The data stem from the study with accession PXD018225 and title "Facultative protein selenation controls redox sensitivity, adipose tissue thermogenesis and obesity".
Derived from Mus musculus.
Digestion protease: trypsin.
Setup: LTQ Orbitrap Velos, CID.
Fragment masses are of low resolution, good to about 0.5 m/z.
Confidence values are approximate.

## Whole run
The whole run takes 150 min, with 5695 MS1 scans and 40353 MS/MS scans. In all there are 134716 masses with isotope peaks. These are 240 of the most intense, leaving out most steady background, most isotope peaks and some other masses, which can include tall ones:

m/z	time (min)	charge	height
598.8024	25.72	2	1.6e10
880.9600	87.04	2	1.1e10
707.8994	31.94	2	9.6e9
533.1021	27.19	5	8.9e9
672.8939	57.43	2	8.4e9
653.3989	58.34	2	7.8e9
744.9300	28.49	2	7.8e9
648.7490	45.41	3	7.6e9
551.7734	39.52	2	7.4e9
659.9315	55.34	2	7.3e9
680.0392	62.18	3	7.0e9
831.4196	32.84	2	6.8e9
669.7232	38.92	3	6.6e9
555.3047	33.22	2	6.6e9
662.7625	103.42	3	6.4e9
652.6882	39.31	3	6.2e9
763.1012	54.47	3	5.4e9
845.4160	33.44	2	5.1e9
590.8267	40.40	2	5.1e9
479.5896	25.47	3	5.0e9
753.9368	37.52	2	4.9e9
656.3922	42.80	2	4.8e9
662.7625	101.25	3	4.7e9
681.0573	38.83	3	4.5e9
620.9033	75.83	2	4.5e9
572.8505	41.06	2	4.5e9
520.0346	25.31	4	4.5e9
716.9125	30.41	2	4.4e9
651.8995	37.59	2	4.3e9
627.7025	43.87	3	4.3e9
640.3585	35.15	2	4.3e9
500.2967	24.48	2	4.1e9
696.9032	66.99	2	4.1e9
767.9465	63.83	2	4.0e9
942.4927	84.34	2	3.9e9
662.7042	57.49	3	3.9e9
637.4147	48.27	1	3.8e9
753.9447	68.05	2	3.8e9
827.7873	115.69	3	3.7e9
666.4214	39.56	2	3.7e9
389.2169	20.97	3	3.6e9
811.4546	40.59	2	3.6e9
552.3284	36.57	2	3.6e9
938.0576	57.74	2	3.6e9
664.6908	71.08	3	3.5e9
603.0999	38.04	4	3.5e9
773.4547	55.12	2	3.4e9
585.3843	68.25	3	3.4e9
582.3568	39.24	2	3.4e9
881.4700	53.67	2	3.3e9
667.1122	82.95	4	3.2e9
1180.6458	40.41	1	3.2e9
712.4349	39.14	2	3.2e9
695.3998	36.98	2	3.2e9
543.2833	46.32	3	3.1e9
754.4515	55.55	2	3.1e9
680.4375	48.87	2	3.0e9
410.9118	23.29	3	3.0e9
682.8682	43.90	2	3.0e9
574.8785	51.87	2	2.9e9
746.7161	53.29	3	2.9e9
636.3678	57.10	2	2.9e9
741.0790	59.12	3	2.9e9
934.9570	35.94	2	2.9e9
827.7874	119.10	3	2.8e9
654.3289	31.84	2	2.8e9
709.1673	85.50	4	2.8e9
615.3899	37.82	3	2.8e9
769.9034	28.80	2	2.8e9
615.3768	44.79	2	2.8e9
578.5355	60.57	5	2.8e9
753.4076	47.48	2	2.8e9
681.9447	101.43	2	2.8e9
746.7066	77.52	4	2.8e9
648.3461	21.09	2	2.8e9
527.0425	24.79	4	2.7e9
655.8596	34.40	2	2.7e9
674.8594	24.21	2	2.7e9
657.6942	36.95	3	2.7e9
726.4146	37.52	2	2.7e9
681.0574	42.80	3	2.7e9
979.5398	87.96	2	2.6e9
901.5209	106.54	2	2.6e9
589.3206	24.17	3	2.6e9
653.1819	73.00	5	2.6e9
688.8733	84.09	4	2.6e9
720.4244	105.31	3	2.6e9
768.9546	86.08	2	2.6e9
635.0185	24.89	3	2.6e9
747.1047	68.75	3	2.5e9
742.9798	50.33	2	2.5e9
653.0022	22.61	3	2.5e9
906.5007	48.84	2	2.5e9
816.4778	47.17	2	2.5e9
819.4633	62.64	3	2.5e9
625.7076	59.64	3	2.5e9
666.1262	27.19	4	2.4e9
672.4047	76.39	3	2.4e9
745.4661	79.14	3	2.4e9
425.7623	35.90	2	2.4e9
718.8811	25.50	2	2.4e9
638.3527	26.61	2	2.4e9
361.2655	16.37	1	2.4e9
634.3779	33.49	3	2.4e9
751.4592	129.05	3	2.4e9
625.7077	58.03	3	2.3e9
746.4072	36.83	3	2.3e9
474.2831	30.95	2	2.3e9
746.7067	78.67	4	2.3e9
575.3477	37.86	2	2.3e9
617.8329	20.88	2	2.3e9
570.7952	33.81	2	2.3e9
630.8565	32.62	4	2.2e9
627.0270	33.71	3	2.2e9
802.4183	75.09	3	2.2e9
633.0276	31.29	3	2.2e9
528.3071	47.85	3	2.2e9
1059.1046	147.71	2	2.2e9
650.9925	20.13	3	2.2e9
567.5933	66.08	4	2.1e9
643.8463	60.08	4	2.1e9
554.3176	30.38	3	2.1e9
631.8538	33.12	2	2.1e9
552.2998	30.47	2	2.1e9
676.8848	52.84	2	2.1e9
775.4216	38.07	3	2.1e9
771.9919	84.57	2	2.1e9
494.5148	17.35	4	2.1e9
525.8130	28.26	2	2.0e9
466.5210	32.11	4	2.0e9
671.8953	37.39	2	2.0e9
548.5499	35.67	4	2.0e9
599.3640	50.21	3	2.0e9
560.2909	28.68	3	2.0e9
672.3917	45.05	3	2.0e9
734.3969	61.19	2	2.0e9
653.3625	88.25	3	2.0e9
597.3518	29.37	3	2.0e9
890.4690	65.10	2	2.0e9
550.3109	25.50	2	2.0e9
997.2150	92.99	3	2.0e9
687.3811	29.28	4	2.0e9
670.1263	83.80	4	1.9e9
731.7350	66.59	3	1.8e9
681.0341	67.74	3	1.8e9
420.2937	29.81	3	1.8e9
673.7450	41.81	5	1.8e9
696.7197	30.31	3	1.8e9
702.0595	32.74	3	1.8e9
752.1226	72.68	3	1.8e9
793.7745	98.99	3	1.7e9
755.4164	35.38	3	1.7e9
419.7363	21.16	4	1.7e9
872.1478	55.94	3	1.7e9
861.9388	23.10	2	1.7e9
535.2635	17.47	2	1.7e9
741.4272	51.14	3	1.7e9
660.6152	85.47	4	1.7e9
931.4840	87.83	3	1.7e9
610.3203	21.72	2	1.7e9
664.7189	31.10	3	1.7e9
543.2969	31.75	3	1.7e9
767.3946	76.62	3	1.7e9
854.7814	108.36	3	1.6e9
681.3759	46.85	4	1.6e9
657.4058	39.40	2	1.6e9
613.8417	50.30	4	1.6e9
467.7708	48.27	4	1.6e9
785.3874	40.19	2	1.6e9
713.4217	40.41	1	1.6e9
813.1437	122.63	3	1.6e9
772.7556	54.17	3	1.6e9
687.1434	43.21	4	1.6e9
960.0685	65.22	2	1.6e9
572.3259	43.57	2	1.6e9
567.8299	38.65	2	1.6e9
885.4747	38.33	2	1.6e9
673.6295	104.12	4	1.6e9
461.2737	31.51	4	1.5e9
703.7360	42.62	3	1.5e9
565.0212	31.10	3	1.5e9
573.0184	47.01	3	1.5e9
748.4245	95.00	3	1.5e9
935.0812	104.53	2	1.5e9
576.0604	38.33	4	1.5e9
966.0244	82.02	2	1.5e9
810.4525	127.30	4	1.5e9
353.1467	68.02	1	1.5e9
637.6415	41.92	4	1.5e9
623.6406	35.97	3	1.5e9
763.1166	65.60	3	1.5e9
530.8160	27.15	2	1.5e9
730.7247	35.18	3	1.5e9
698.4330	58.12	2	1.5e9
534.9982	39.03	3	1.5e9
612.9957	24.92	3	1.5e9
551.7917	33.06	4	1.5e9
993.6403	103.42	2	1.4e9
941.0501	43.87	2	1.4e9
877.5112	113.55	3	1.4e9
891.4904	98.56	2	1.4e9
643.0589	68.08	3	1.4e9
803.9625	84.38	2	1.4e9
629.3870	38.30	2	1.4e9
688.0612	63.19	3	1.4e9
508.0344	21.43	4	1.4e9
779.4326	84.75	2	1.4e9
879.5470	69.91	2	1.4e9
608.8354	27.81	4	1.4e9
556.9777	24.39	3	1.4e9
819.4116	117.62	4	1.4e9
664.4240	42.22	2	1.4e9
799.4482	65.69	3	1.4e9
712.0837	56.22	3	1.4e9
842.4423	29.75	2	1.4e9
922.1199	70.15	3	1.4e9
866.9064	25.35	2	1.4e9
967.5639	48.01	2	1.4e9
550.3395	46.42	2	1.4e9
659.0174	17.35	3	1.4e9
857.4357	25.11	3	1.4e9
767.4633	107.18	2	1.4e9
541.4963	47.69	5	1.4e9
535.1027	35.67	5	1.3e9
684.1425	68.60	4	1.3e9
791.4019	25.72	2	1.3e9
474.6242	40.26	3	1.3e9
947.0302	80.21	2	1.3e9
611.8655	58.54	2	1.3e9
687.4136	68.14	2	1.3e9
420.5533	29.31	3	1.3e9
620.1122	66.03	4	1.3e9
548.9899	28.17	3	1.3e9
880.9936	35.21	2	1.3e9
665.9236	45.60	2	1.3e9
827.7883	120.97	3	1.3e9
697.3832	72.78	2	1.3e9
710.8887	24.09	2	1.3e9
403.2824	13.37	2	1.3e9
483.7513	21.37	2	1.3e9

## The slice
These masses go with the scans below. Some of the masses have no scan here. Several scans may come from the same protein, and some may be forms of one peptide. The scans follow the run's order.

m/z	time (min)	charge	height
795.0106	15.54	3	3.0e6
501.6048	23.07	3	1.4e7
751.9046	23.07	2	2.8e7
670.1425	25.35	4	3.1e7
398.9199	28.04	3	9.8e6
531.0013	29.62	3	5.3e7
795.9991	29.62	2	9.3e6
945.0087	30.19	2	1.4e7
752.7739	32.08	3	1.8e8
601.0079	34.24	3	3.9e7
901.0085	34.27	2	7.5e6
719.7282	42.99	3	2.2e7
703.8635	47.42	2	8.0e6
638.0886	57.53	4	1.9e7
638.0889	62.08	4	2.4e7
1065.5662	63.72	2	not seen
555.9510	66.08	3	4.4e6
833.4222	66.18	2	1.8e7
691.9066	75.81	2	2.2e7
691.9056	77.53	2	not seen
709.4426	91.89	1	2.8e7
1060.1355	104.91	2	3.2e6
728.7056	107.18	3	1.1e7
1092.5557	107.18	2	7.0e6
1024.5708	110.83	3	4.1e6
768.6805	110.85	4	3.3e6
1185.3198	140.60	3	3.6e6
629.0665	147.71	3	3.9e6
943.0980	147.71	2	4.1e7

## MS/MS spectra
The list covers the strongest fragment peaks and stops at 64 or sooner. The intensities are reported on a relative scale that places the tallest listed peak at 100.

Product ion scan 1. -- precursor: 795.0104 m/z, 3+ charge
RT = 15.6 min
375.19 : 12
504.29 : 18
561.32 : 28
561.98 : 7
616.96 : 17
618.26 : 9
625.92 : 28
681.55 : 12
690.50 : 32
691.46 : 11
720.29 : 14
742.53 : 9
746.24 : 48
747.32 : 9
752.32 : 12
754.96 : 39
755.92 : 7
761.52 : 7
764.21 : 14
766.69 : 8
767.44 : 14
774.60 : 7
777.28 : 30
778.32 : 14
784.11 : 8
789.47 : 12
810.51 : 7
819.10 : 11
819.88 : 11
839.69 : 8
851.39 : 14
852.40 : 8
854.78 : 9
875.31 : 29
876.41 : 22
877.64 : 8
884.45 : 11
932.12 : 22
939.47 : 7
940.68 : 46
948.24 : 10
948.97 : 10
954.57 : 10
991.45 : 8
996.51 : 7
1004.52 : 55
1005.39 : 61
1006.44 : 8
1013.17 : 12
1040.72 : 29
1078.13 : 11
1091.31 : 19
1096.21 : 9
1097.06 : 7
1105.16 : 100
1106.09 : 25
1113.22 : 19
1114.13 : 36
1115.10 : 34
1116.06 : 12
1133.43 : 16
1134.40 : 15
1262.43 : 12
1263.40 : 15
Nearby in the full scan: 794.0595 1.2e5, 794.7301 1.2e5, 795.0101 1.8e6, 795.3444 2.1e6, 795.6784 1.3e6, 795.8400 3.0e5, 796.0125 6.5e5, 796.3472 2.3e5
Putative IDs:
1) (tmt)-EEEEEEEENRMSEEAER (confident, 99%)
From: Protein FAM177A1 (Fam177a1, Q8BR63)
Ion assignments:
- 375.19: y3
- 504.29: y4 or y8(2+)
- 561.32: y9(2+)
- 625.92: y10(2+)
- 690.50: y11(2+)
- 720.29: y6
- 746.24: b4
- 747.32: b4 13C
- 754.96: y12(2+)
- 766.69: b10(2+)
- 810.51: y13-H2O(2+)
- 851.39: y7
- 852.40: y7 13C
- 875.31: b5
- 939.47: y15-H2O(2+)
- 940.68: b13(2+)
- 948.24: y15(2+)
- 1004.52: b6
- 1005.39: b14(2+)
- 1013.17: y16(2+)
- 1040.72: b15(2+)
- 1105.16: b16(2+)
- 1133.43: b7
- 1262.43: b8

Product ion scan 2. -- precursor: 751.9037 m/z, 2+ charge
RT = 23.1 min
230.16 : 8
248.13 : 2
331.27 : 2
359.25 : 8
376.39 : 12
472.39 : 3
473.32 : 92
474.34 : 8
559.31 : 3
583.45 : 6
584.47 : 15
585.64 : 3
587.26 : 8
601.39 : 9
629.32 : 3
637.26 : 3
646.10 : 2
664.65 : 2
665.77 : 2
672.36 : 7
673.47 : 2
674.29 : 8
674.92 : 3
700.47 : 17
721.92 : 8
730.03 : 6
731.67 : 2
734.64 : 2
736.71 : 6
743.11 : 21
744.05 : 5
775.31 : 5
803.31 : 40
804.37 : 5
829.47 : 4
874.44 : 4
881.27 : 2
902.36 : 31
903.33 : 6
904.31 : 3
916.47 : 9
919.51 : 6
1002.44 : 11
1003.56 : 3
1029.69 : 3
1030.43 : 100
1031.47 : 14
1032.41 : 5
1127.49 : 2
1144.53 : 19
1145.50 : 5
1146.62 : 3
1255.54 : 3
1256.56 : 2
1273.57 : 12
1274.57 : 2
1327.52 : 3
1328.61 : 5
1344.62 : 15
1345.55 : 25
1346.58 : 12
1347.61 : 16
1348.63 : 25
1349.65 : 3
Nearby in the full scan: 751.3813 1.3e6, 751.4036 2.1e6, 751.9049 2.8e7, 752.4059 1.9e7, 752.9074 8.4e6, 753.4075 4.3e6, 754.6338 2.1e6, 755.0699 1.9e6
Putative IDs:
1) (tmt)-EC(nem)SEVQPK(tmt) (confident, 99%)
From: NADH dehydrogenase [ubiquinone] 1 alpha subcomplex subunit 2 (Ndufa2, Q9CQ75)
Ion assignments:
- 331.27: a1
- 359.25: b1
- 376.39: y1
- 473.32: y2
- 474.34: y2 13C
- 559.31: a2
- 583.45: y3-H2O
- 587.26: b2
- 601.39: y3
- 674.29: b3
- 700.47: y4
- 743.11: prec-H2O(2+)
- 775.31: a4
- 803.31: b4
- 804.37: b4 13C
- 829.47: y5
- 874.44: a5
- 902.36: b5
- 903.33: b5 13C
- 916.47: y6
- 1002.44: a6
- 1030.43: b6
- 1031.47: b6 13C
- 1127.49: b7
- 1144.53: y7
- 1145.50: y7 13C

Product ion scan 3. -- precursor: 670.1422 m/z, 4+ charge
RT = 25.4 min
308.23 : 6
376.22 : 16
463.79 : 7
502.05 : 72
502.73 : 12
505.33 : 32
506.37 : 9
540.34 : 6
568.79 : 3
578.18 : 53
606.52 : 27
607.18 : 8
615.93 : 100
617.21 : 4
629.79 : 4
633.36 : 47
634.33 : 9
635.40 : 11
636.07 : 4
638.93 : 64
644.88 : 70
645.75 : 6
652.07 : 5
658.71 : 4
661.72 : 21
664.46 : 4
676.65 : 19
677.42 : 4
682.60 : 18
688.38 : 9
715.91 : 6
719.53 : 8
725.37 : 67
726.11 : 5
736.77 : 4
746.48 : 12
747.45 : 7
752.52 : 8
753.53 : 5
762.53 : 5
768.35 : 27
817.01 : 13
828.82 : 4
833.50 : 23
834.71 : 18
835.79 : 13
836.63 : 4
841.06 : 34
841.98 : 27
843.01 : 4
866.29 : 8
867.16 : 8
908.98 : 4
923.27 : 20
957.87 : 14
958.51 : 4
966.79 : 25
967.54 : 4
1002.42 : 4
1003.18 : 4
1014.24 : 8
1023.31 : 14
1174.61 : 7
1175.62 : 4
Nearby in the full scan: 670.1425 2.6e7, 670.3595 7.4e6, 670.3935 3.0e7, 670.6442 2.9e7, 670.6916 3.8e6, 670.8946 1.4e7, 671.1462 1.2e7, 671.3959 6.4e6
Putative IDs:
1) (tmt)-SK(tmt)PMK(tmt)EDNNLSLQEK(tmt) (confident, 99%)
From: Ras GTPase-activating-like protein IQGAP1 (Iqgap1, Q9JKF1)
Ion assignments:
- 376.22: y1
- 502.05: b7(3+)
- 505.33: y2
- 506.37: y2 13C
- 578.18: b9(3+)
- 615.93: b10(3+)
- 633.36: y3
- 634.33: y3 13C
- 644.88: b11(3+)
- 682.60: b12(3+)
- 725.37: b13(3+)
- 746.48: y4
- 747.45: y4 13C
- 752.52: b7(2+)
- 768.35: b14(3+)
- 833.50: y5
- 923.27: b10(2+)
- 966.79: b11(2+)
- 1023.31: b12(2+)
- 1174.61: y8
- 1175.62: y8 13C

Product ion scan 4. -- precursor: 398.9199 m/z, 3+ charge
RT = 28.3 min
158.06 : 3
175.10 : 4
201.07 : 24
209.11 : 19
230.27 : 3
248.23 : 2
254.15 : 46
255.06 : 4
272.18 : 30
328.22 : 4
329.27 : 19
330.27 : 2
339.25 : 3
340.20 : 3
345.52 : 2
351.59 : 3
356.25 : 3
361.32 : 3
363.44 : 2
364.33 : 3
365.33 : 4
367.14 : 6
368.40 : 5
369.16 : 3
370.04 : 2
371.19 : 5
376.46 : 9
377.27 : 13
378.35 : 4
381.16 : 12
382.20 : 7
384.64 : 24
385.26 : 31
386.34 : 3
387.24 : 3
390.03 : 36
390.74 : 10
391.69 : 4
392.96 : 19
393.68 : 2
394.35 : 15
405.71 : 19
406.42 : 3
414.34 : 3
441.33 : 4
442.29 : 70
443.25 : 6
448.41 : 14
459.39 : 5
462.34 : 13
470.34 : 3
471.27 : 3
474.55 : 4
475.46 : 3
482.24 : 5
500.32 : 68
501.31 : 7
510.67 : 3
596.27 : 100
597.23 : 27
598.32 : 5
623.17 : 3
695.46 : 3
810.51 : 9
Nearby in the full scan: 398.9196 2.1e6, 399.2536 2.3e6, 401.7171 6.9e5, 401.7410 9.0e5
Putative IDs:
1) (tmt)-NRRPGLPR (confident, 99%)
From: Guanine nucleotide-binding protein G(s) subunit alpha isoforms XLas (Gnas, Q6R0H7)
Ion assignments:
- 158.06: y1-NH3
- 175.10: y1
- 254.15: y2-H2O
- 272.18: y2
- 377.27: b4(2+)
- 385.26: y3
- 386.34: y3 13C
- 392.96: prec-H2O(3+)
- 405.71: b5(2+)
- 442.29: y4
- 443.25: y4 13C
- 462.34: b6(2+)
- 500.32: b2
- 501.31: b2 13C
- 695.46: y6
- 810.51: b5

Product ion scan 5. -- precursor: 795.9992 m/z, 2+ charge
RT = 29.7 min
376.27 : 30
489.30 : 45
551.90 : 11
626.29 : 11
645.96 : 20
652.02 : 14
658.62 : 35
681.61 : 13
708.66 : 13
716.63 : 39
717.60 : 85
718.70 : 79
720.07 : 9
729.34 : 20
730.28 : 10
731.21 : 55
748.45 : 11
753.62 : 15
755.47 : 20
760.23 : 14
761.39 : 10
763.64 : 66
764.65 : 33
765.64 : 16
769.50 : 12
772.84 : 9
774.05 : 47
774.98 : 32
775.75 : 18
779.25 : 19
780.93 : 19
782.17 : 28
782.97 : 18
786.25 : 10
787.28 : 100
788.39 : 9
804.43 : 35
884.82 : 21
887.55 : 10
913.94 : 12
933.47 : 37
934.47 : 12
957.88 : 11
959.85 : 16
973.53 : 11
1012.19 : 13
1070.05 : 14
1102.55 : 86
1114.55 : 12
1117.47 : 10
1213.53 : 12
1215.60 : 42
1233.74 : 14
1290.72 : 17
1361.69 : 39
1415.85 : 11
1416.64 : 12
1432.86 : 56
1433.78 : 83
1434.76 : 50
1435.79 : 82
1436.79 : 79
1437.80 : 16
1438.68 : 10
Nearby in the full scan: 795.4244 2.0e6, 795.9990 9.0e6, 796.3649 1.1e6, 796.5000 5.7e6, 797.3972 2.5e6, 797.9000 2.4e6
Putative IDs:
1) (tmt)-AK(tmt)EWELK(tmt) (confident, 99%)
From: Actin filament-associated protein 1 (Afap1, Q80YS6)
Ion assignments:
- 376.27: y1
- 489.30: y2
- 551.90: b5(2+)
- 645.96: y6(2+)
- 769.50: b3-H2O
- 787.28: prec-H2O(2+)
- 804.43: y4
- 933.47: y5
- 934.47: y5 13C
- 973.53: b4
- 1102.55: b5
- 1215.60: b6
- 1290.72: y6

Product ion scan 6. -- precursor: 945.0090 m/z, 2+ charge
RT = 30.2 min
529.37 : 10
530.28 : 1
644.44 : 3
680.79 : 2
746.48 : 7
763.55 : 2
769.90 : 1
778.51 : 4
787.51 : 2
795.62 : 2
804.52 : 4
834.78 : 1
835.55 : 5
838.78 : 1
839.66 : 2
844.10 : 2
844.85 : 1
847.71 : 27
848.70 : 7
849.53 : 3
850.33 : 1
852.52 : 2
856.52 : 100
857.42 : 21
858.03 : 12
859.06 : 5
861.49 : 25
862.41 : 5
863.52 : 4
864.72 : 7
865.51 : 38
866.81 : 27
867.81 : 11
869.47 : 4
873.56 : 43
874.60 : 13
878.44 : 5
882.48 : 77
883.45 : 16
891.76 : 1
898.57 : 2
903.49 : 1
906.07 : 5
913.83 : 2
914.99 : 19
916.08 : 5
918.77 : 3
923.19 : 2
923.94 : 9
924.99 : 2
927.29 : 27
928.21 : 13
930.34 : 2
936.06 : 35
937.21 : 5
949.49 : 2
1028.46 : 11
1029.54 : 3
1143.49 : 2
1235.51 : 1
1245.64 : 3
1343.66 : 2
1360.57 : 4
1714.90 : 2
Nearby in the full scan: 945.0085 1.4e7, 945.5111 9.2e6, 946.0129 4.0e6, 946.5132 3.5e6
Putative IDs:
1) (tmt)-RVFNDC(nem)RDIIQR (fairly confident, 90%)
From: Guanine nucleotide-binding protein G(s) subunit alpha isoforms XLas (Gnas, Q6R0H7) (or a close relative)
Ion assignments:
- 529.37: y4
- 530.28: y4 13C
- 644.44: y5
- 746.48: b4
- 858.03: b11(2+)
- 861.49: b5
- 862.41: b5 13C
- 936.06: prec-H2O(2+)
- 1028.46: y7
- 1029.54: y7 13C
- 1143.49: y8
- 1245.64: b7
- 1360.57: b8
- 1714.90: b11

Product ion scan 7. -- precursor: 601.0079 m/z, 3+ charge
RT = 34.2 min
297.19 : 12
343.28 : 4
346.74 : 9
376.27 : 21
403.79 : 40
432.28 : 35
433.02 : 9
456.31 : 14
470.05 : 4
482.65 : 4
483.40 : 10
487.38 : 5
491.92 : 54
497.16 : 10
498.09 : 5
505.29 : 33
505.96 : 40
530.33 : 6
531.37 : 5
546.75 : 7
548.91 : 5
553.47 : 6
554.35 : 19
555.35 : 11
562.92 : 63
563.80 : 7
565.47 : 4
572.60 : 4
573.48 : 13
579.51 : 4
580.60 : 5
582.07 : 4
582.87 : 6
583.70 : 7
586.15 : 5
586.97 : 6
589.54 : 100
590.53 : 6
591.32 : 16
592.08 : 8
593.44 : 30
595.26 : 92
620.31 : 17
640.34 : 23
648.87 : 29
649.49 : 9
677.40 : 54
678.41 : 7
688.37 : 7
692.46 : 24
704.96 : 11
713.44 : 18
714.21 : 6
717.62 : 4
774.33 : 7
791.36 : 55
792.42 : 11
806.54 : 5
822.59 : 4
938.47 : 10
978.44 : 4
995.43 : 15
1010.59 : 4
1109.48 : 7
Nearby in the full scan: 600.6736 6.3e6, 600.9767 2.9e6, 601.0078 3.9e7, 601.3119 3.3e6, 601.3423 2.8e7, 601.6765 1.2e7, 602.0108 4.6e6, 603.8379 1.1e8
Putative IDs:
1) (tmt)-ILHVNGFNGDEK(tmt) (confident, 99%)
From: a variant or close relative of Guanine nucleotide-binding protein G(s) subunit alpha isoforms XLas (Gnas, Q6R0H7)
Ion assignments:
- 297.19: b3(2+)
- 343.28: b1
- 346.74: b4(2+)
- 376.27: y1
- 403.79: b5(2+)
- 432.28: b6(2+)
- 456.31: b2
- 487.38: y2-H2O
- 505.29: y2
- 505.96: b7(2+)
- 562.92: b8(2+)
- 565.47: a3
- 591.32: b9(2+)
- 593.44: b3
- 595.26: prec-H2O(3+)
- 620.31: y3
- 640.34: b10-NH3(2+) or b10-H2O(2+)
- 648.87: b10(2+)
- 677.40: y4
- 678.41: y4 13C
- 692.46: b4
- 713.44: b11(2+)
- 774.33: y5-NH3
- 791.36: y5
- 792.42: y5 13C
- 806.54: b5
- 938.47: y6
- 978.44: y7-NH3
- 995.43: y7
- 1010.59: b7
- 1109.48: y8

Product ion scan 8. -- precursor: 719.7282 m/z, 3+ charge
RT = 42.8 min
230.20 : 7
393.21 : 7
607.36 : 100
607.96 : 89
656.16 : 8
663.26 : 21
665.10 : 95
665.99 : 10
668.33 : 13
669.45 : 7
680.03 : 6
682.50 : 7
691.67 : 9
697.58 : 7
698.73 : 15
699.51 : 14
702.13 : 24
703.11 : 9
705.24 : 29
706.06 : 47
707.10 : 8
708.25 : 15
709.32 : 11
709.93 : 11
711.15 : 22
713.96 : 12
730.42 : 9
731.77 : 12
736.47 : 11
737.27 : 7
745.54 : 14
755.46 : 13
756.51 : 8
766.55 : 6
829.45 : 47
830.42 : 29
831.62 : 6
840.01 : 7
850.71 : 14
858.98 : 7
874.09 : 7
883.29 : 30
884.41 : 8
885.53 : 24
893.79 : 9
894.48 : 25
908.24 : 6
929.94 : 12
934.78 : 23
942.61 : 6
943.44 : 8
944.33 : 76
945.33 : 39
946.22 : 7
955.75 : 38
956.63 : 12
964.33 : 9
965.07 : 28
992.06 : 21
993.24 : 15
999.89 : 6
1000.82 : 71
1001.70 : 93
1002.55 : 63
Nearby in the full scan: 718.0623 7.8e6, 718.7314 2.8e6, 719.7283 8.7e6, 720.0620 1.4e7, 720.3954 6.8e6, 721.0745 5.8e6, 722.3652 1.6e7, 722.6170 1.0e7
Putative IDs:
1) (tmt)-YSFSDDTK(tmt)SPLSVPR (confident, 99%)
From: Sorbin and SH3 domain-containing protein 1 (Sorbs1, Q62417)
Ion assignments:
- 393.21: b1
- 607.36: y9(2+)
- 665.10: y10(2+)
- 668.33: y6
- 669.45: y6 13C
- 702.13: b8(2+)
- 736.47: b9-H2O(2+)
- 745.54: b9(2+)
- 755.46: y7
- 756.51: y7 13C
- 829.45: b5
- 830.42: b5 13C
- 850.71: b11(2+)
- 874.09: y14-H2O(2+)
- 883.29: y14(2+)
- 943.44: b13(2+)
- 944.33: b6
- 945.33: b6 13C
- 992.06: b14(2+)

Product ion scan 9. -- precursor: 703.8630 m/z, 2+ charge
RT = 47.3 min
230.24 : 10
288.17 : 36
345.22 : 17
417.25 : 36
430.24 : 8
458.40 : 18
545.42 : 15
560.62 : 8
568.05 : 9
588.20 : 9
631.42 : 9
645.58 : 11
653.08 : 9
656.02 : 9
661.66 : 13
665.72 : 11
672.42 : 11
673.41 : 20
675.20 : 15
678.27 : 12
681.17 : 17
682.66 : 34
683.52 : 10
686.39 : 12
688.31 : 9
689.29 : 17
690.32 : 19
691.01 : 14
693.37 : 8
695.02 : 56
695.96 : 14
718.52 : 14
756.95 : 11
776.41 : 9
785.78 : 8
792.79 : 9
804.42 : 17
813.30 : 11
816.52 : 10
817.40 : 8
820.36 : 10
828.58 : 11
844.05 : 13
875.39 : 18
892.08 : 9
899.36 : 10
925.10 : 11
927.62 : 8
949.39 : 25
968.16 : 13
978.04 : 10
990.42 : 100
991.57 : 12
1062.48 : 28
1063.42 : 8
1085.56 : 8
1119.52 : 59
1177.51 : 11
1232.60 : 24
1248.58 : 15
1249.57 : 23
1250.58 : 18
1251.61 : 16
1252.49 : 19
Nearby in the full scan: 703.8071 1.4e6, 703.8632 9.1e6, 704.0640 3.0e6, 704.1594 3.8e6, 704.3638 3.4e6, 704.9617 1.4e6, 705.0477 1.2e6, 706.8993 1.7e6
Putative IDs:
1) (tmt)-DLSQMADELR (confident, 99%)
From: N-terminal amino-acid N(alpha)-acetyltransferase NatA (Naa12, Q9CQX6)
Ion assignments:
- 288.17: y2
- 345.22: b1
- 417.25: y3
- 430.24: a2
- 458.40: b2
- 545.42: b3
- 673.41: b4
- 695.02: prec-H2O(2+)
- 776.41: a5
- 804.42: b5
- 875.39: b6
- 949.39: y8
- 990.42: b7
- 991.57: b7 13C
- 1062.48: y9
- 1063.42: y9 13C
- 1119.52: b8
- 1232.60: b9

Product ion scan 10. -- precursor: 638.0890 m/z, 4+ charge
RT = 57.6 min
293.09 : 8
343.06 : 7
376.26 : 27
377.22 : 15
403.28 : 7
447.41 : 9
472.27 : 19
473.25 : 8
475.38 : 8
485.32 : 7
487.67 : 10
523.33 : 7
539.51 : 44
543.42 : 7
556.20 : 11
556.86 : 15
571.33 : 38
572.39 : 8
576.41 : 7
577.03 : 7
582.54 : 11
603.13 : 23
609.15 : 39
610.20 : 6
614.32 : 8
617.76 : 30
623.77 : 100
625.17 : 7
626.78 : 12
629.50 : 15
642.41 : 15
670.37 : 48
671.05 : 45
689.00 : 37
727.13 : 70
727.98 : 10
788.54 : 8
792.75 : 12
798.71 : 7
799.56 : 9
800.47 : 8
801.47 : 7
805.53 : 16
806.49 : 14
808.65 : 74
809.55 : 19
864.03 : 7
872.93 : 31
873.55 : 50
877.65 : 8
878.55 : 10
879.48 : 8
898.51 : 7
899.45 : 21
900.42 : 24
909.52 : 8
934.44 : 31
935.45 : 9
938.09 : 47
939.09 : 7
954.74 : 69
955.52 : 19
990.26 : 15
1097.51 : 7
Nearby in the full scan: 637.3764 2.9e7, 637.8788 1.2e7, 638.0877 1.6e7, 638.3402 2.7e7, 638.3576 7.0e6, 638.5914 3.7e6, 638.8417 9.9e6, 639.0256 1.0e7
Putative IDs:
1) (tmt)-QNVAYEYLC(nem)HLEEAK(tmt)R (confident, 99%)
From: Ras GTPase-activating-like protein IQGAP1 (Iqgap1, Q9JKF1)
Ion assignments:
- 447.41: y8(3+)
- 472.27: b2
- 539.51: y10(3+)
- 543.42: a3
- 571.33: b3
- 572.39: b3 13C
- 582.54: y11(3+)
- 642.41: b4
- 670.37: y8(2+)
- 727.13: y9(2+)
- 792.75: b15(3+)
- 799.56: y10-H2O(2+)
- 805.53: b5
- 808.65: y10(2+)
- 864.03: y11-H2O(2+)
- 872.93: y11(2+)
- 900.42: b12-H2O(2+)
- 909.52: b12(2+)
- 934.44: b6
- 935.45: b6 13C
- 954.74: y12(2+)
- 990.26: y13(2+)
- 1097.51: b7

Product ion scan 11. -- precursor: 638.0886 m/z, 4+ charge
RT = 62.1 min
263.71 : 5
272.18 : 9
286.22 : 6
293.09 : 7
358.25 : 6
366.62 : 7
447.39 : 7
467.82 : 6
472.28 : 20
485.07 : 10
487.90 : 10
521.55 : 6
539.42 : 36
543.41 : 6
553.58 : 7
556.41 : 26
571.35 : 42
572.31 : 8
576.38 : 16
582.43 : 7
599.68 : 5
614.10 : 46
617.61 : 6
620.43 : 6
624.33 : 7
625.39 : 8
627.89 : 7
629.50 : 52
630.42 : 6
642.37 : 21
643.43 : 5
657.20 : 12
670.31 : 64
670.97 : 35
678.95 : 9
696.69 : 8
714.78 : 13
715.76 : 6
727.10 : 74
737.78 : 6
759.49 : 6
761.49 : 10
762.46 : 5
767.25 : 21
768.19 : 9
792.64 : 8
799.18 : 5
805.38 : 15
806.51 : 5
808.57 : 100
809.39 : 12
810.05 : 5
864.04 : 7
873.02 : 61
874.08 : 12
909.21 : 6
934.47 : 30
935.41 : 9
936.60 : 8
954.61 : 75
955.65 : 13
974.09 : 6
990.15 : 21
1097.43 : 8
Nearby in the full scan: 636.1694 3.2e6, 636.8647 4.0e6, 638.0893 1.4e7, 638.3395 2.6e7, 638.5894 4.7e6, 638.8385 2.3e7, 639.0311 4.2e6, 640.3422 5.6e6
The same precursor as scan 10, but 4 min later. Shared peaks include that scan's b15(3+), y8(2+), y9(2+), y10(2+), y10(3+), y11(2+), y12(2+) and y13(2+).
Putative IDs:
1) (tmt)-QNVAYEYLC(nem)HLEEAK(tmt)R (confident, 99%)
From: Ras GTPase-activating-like protein IQGAP1 (Iqgap1, Q9JKF1)
Ion assignments:
- 358.25: b1
- 472.28: b2
- 485.07: y9(3+)
- 487.90: y6(2+)
- 539.42: y10(3+)
- 543.41: a3
- 556.41: y7(2+)
- 571.35: b3
- 572.31: b3 13C
- 624.33: b4-H2O
- 625.39: b4-NH3
- 642.37: b4
- 643.43: b4 13C
- 670.31: y8(2+)
- 727.10: y9(2+)
- 792.64: b15(3+)
- 805.38: b5
- 806.51: b5 13C
- 808.57: y10(2+)
- 873.02: y11(2+)
- 934.47: b6
- 935.41: b6 13C
- 954.61: y12(2+)
- 974.09: b13(2+)
- 990.15: y13(2+)
- 1097.43: b7

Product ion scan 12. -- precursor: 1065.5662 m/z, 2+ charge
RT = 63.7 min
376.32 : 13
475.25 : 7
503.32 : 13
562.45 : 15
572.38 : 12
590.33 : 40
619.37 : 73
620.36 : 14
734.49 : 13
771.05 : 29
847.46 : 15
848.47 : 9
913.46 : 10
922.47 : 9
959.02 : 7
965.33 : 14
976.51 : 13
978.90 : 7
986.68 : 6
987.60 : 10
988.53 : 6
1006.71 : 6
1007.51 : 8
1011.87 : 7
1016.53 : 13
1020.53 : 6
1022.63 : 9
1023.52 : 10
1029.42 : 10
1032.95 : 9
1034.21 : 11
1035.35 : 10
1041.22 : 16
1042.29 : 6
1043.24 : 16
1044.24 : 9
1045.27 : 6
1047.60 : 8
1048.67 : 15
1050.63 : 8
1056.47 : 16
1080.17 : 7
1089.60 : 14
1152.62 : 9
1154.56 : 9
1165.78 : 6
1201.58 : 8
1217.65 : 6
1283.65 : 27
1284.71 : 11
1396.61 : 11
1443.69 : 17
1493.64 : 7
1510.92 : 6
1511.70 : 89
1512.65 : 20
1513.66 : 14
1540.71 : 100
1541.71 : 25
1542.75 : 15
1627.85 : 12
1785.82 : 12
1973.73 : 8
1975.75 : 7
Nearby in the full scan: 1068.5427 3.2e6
Putative IDs:
1) (tmt)-DSASPPEQLELDGWK(tmt) (confident, 99%)
From: tRNA methyltransferase 10 homolog C (Trmt10c, Q3UFY8)
Ion assignments:
- 376.32: y1
- 475.25: a3
- 503.32: b3
- 562.45: y2
- 572.38: b4-H2O
- 590.33: b4
- 619.37: y3
- 620.36: y3 13C
- 734.49: y4
- 771.05: y11(2+)
- 847.46: y5
- 848.47: y5 13C
- 913.46: b7
- 976.51: y6
- 1023.52: b8-H2O
- 1056.47: prec-H2O(2+)
- 1089.60: y7
- 1154.56: b9
- 1217.65: y8
- 1283.65: b10
- 1284.71: b10 13C
- 1396.61: b11
- 1443.69: y10
- 1493.64: b12-H2O
- 1511.70: b12
- 1512.65: b12 13C
- 1540.71: y11
- 1541.71: y11 13C
- 1627.85: y12
- 1785.82: y14

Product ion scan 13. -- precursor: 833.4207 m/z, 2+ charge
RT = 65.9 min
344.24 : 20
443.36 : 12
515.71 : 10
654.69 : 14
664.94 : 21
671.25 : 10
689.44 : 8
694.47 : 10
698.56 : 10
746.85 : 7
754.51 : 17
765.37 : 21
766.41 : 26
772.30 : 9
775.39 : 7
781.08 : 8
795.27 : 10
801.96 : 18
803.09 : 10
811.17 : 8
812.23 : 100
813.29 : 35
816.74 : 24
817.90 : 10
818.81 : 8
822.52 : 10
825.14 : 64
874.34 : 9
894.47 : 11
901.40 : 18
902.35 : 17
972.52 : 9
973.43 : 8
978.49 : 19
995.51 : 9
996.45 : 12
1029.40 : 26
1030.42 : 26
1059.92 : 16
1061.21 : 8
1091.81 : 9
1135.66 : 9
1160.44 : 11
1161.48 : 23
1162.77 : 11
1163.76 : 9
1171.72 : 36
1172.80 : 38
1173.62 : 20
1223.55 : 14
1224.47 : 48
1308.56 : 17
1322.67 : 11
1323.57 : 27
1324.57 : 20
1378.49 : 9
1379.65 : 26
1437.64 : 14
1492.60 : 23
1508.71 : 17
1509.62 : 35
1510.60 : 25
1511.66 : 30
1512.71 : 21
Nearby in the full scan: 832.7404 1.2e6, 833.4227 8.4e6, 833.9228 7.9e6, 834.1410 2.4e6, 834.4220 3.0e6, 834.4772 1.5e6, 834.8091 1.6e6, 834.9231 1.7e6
Putative IDs:
1) (tmt)-NVC(nem)TEAGMFAIR (confident, 99%)
From: 26S proteasome regulatory subunit 10B (Psmc6, P62334)
Ion assignments:
- 344.24: b1
- 443.36: b2
- 671.25: b3
- 694.47: y6
- 754.51: b4-H2O
- 765.37: y7
- 772.30: b4
- 894.47: y8
- 901.40: b5
- 972.52: b6
- 978.49: y9-NH3
- 995.51: y9
- 1029.40: b7
- 1160.44: b8
- 1223.55: y10
- 1322.67: y11
- 1378.49: b10

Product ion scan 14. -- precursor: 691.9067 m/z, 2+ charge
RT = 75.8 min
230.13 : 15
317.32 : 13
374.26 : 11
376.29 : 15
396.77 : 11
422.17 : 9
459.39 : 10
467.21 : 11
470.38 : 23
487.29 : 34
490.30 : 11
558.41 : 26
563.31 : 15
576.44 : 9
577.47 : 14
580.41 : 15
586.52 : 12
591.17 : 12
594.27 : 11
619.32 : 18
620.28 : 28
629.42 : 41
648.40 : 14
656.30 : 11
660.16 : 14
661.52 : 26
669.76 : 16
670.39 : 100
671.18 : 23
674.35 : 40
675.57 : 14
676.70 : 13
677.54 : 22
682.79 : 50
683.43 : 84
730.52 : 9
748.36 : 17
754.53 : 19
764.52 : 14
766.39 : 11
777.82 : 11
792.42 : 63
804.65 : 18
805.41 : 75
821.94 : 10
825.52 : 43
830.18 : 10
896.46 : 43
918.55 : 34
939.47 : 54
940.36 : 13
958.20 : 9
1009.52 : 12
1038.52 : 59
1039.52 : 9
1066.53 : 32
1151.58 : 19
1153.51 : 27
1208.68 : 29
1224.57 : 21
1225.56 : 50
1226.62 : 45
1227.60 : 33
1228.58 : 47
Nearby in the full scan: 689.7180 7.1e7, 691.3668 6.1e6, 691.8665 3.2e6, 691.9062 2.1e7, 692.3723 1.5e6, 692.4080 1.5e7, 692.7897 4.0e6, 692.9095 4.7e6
Putative IDs:
1) (tmt)-SGLAAYFVLGR (confident, 99%)
From: CKLF-like MARVEL transmembrane domain-containing protein 6 (Cmtm6, Q9CZ69)
Ion assignments:
- 317.32: b1
- 374.26: b2
- 459.39: a3
- 487.29: b3
- 558.41: b4
- 629.42: b5
- 682.79: prec-H2O(2+)
- 754.53: y6
- 792.42: b6
- 825.52: y7
- 896.46: y8
- 939.47: b7
- 940.36: b7 13C
- 1009.52: y9
- 1038.52: b8
- 1039.52: b8 13C
- 1066.53: y10
- 1151.58: b9
- 1208.68: b10

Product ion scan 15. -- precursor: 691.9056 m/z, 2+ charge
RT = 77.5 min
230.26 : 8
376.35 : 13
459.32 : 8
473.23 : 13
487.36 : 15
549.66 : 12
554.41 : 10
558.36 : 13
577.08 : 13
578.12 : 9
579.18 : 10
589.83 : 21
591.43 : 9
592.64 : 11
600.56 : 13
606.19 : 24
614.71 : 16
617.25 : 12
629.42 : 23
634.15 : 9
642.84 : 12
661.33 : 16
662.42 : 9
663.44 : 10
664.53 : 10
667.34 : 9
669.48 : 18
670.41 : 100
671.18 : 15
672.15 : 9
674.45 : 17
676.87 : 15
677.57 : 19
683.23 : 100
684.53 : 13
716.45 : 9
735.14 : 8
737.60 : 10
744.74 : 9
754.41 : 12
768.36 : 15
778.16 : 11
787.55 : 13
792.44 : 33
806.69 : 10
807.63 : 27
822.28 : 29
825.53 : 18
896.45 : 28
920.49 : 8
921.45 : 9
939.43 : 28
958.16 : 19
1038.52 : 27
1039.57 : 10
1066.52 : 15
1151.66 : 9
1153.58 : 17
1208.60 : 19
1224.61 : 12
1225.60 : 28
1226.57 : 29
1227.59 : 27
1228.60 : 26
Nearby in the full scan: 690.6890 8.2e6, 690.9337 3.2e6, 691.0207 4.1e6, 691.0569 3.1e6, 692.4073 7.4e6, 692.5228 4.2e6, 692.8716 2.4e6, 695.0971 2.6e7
Same precursor as scan 14, but 2 min later. The peaks in common include scan 14's b7, b8, b9, b10, y6, y7, y8 and y10.
Putative IDs:
1) (tmt)-SGLAAYFVLGR (confident, 99%)
From: CKLF-like MARVEL transmembrane domain-containing protein 6 (Cmtm6, Q9CZ69)
Ion assignments:
- 459.32: a3
- 487.36: b3
- 558.36: b4
- 591.43: y5
- 629.42: b5
- 683.23: prec-H2O(2+)
- 754.41: y6
- 792.44: b6
- 825.53: y7
- 896.45: y8
- 921.45: b7-H2O
- 939.43: b7
- 1038.52: b8
- 1039.57: b8 13C
- 1066.52: y10
- 1151.66: b9
- 1208.60: b10

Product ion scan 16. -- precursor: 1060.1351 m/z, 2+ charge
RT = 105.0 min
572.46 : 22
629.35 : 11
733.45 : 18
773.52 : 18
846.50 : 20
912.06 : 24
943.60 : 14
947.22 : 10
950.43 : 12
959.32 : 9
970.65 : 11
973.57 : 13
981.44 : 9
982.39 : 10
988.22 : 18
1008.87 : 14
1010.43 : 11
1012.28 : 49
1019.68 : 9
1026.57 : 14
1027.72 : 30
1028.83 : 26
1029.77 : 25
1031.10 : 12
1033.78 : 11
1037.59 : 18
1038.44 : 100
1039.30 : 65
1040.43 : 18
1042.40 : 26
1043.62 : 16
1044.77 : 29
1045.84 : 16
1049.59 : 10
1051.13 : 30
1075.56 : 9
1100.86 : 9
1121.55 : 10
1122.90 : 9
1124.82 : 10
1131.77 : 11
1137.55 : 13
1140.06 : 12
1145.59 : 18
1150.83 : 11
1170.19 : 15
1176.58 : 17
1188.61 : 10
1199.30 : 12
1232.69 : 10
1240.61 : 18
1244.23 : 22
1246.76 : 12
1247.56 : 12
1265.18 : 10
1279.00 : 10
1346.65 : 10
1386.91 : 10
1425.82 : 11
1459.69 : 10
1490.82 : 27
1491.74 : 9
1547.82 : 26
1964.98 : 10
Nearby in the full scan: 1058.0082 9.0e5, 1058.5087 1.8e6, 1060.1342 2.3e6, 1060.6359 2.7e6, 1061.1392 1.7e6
Putative IDs:
1) (tmt)-TLQGPFTTTGLLNLGK(tmt) (confident, 99%)
From: 2-oxoadipate dehydrogenase complex component E1 (Dhtkd1, A2ATU0)
Ion assignments:
- 572.46: b3
- 629.35: b4
- 773.52: y5
- 943.60: y7
- 1026.57: y8-H2O
- 1027.72: y8-NH3
- 1044.77: y8
- 1045.84: y8 13C
- 1051.13: prec-H2O(2+)
- 1075.56: b8
- 1145.59: y9
- 1176.58: b9
- 1246.76: y10
- 1346.65: b11
- 1459.69: b12
- 1490.82: y12
- 1491.74: y12 13C
- 1547.82: y13

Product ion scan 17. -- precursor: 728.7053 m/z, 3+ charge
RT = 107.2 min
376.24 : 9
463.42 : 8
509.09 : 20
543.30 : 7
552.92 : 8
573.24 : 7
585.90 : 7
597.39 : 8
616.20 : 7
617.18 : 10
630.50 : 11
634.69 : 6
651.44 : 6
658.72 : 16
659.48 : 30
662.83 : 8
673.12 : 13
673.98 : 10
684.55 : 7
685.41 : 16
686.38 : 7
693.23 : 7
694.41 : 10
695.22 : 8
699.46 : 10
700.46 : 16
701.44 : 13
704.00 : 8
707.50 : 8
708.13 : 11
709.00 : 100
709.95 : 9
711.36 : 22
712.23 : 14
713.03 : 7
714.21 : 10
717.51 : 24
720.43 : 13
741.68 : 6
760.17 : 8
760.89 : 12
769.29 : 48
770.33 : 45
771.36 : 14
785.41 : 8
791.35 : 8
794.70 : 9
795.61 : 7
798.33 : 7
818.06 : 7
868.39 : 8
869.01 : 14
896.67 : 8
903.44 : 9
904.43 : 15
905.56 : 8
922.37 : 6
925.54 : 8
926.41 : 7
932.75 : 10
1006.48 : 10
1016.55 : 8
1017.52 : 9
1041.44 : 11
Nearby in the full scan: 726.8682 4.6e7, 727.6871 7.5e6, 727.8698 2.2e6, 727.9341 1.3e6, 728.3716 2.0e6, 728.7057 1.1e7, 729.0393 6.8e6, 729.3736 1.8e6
Putative IDs:
1) (tmt)-EALSSWLQDGVDGFQFR (confident, 98%)
From: Amino acid transporter heavy chain SLC3A2 (Slc3a2, P10852)
Ion assignments:
- 463.42: y8(2+)
- 543.30: b3
- 597.39: y4
- 630.50: b4 or b9(2+)
- 699.46: b5-H2O or b11-H2O(2+)
- 717.51: b5
- 769.29: y6
- 794.70: b13(2+)
- 868.39: y7 or b14(2+)
- 903.44: b6
- 925.54: y8
- 1016.55: b7

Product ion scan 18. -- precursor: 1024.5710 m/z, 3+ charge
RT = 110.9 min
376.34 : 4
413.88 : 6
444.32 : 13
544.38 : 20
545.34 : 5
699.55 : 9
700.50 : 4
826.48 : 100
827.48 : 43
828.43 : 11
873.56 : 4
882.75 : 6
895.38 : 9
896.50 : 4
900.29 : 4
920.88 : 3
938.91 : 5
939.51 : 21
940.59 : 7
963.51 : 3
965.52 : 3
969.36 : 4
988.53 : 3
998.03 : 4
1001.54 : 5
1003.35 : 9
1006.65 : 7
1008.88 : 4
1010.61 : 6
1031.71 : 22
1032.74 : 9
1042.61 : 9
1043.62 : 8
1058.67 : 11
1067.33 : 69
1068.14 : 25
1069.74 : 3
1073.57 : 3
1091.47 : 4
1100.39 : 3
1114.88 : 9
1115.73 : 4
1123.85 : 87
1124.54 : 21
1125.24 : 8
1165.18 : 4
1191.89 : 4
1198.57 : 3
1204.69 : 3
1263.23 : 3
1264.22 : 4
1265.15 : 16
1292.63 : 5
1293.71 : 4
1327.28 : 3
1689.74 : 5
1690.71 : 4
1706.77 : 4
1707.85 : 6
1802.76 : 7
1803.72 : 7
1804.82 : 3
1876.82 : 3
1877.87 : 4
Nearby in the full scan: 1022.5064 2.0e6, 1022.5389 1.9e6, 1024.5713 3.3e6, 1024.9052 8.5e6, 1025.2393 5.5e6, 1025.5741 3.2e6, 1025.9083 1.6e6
Putative IDs:
1) (tmt)-TLPGTPVFSYGDELGLQGALPGQPAK(tmt) (confident, 99%)
From: Amino acid transporter heavy chain SLC3A2 (Slc3a2, P10852)
Ion assignments:
- 376.34: y1
- 413.88: y6(2+)
- 444.32: b2
- 544.38: y3
- 545.34: y3 13C
- 699.55: b5
- 700.50: b5 13C
- 826.48: y6
- 827.48: y6 13C
- 873.56: b15-H2O(2+)
- 895.38: b7
- 896.50: b7 13C
- 938.91: b16(2+)
- 939.51: y7
- 940.59: y7 13C
- 1003.35: b17(2+)
- 1006.65: y18-H2O(2+)
- 1010.61: y8
- 1031.71: b18(2+)
- 1042.61: b8
- 1067.33: b19(2+)
- 1114.88: b20-H2O(2+)
- 1123.85: b20(2+)
- 1265.15: b23(2+)
- 1292.63: b10
- 1293.71: b10 13C
- 1706.77: b14
- 1707.85: b14 13C

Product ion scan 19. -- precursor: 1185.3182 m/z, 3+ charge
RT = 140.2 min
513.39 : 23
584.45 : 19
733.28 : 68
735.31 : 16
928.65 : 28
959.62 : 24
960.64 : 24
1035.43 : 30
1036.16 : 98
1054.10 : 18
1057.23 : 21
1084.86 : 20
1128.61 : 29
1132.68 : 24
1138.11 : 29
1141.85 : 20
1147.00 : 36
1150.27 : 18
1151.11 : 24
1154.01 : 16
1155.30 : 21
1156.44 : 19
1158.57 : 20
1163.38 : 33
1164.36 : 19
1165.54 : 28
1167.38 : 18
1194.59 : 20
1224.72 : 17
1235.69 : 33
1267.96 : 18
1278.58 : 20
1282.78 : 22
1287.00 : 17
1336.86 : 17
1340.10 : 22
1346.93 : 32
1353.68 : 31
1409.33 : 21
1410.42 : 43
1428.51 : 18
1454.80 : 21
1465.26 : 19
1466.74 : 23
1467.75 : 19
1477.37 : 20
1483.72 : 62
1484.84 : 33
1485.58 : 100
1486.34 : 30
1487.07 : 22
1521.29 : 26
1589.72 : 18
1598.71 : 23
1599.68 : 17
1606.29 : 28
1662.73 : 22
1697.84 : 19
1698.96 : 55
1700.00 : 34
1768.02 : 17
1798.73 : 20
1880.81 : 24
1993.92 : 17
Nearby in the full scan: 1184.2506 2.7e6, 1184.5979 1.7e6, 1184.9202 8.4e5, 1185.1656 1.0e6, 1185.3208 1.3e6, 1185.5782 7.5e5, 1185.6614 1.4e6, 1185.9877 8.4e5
Putative IDs:
1) (tmt)-LGLAPQIQDLYGK(tmt)VDFTEEEINNMK(tmt) with an M+1 precursor (leaning, 70%)
2) (tmt)-LGLAPQ(deam)IQDLYGK(tmt)VDFTEEEINNMK(tmt) (doubtful, 15%)
3) (tmt)-LGLAPQIQ(deam)DLYGK(tmt)VDFTEEEINNMK(tmt) (doubtful, 15%)
The 1 Da shift has two readings: isotope or deamidation.
From: Ras GTPase-activating-like protein IQGAP1 (Iqgap1, Q9JKF1)
Ion assignments (top candidate):
- 513.39: b3
- 584.45: b4
- 735.31: y4
- 928.65: b13(2+)
- 1035.43: b15(2+)
- 1138.11: y15(2+)
- 1165.54: b9
- 1194.59: y16(2+)
- 1235.69: y8
- 1278.58: b10
- 1336.86: y9
- 1353.68: b20(2+)
- 1466.74: b22(2+) or y10-NH3
- 1483.72: y10
- 1484.84: y10 13C
- 1485.58: y21(2+)
- 1589.72: b24(2+)
- 1598.71: y11
- 1599.68: y11 13C
- 1606.29: y24(2+)
- 1697.84: y12

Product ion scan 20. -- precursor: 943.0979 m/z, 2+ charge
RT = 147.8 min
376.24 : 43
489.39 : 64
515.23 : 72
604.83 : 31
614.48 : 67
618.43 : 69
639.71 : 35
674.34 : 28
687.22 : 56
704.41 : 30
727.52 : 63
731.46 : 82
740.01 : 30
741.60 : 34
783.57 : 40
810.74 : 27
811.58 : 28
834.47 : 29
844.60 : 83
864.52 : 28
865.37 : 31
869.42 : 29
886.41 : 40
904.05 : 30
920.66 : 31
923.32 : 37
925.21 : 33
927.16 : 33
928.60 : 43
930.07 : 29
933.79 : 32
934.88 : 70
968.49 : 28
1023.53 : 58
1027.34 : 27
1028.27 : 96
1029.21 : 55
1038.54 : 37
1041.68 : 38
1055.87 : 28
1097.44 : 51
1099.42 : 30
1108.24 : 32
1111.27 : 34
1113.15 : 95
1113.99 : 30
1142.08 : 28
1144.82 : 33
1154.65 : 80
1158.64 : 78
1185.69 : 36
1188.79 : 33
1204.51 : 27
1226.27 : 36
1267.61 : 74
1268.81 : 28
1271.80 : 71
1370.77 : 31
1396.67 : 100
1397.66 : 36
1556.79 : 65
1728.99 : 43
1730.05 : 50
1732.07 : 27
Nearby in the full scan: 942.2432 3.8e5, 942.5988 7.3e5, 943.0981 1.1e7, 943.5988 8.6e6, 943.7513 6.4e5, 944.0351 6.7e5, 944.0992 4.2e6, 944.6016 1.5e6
Putative IDs:
1) (tmt)-VGEVLNSILLELK(tmt) (confident, 99%)
From: Angiotensinogen (Agt, Q3UTR7)
Ion assignments:
- 376.24: y1
- 489.39: y2
- 515.23: b3
- 614.48: b4
- 618.43: y3
- 727.52: b5
- 731.46: y4
- 844.60: y5
- 928.60: b7
- 933.79: prec-H2O(2+)
- 934.88: prec-NH3(2+)
- 1041.68: b8
- 1154.65: b9
- 1158.64: y8
- 1267.61: b10
- 1268.81: b10 13C
- 1271.80: y9
- 1370.77: y10
- 1396.67: b11
- 1397.66: b11 13C
- 1556.79: y12

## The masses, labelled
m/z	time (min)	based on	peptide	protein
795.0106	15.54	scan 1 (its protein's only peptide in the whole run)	(tmt)-EEEEEEEENRMSEEAER	Fam177a1 (rests on one peptide)
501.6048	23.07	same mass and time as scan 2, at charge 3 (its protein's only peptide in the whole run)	(tmt)-EC(nem)SEVQPK(tmt)	Ndufa2 (rests on one peptide)
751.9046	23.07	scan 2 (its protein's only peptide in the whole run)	(tmt)-EC(nem)SEVQPK(tmt)	Ndufa2 (rests on one peptide)
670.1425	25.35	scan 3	(tmt)-SK(tmt)PMK(tmt)EDNNLSLQEK(tmt)	Iqgap1
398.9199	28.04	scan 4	(tmt)-NRRPGLPR	Gnas
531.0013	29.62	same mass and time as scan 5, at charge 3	(tmt)-AK(tmt)EWELK(tmt)	Afap1
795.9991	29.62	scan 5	(tmt)-AK(tmt)EWELK(tmt)	Afap1
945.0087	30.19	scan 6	(tmt)-RVFNDC(nem)RDIIQR	Gnas (or a close relative)
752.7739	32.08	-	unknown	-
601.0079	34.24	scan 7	(tmt)-ILHVNGFNGDEK(tmt)	a variant or close relative of Gnas
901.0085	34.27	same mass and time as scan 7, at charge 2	(tmt)-ILHVNGFNGDEK(tmt)	a variant or close relative of Gnas
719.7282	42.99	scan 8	(tmt)-YSFSDDTK(tmt)SPLSVPR	Sorbs1
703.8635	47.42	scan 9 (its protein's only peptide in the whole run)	(tmt)-DLSQMADELR	Naa12 (rests on one peptide)
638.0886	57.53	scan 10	(tmt)-QNVAYEYLC(nem)HLEEAK(tmt)R	Iqgap1
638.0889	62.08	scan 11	(tmt)-QNVAYEYLC(nem)HLEEAK(tmt)R	Iqgap1
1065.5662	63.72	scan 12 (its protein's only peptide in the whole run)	(tmt)-DSASPPEQLELDGWK(tmt)	Trmt10c (rests on one peptide)
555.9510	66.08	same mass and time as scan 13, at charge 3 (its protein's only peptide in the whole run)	(tmt)-NVC(nem)TEAGMFAIR	Psmc6 (rests on one peptide)
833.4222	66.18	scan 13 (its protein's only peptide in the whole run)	(tmt)-NVC(nem)TEAGMFAIR	Psmc6 (rests on one peptide)
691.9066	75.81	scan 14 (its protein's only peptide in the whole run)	(tmt)-SGLAAYFVLGR	Cmtm6 (rests on one peptide)
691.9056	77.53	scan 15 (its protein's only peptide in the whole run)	(tmt)-SGLAAYFVLGR	Cmtm6 (rests on one peptide)
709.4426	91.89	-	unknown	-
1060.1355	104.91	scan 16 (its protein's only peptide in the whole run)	(tmt)-TLQGPFTTTGLLNLGK(tmt)	Dhtkd1 (rests on one peptide)
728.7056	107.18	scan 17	(tmt)-EALSSWLQDGVDGFQFR	Slc3a2
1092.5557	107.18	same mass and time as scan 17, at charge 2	(tmt)-EALSSWLQDGVDGFQFR	Slc3a2
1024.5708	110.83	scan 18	(tmt)-TLPGTPVFSYGDELGLQGALPGQPAK(tmt)	Slc3a2
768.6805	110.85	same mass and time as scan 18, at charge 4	(tmt)-TLPGTPVFSYGDELGLQGALPGQPAK(tmt)	Slc3a2
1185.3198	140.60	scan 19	(tmt)-LGLAPQIQDLYGK(tmt)VDFTEEEINNMK(tmt) with an M+1 precursor (uncertain)	Iqgap1
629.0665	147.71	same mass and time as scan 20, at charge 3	(tmt)-VGEVLNSILLELK(tmt)	Agt
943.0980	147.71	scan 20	(tmt)-VGEVLNSILLELK(tmt)	Agt

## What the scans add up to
- Scans 3, 10, 11 and 19: 3 peptides of Ras GTPase-activating-like protein IQGAP1 (Iqgap1, Q9JKF1). These scans cover residues 37-52, 162-186 and 1441-1455 of its 1657 residues.
- Scans 4, 6 and 7: 3 peptides of Guanine nucleotide-binding protein G(s) subunit alpha isoforms XLas (Gnas, Q6R0H7) or of its close relatives.
- Scans 17 and 18: 2 peptides of Amino acid transporter heavy chain SLC3A2 (Slc3a2, P10852). These scans cover residues 226-242 and 353-378 of its 526 residues.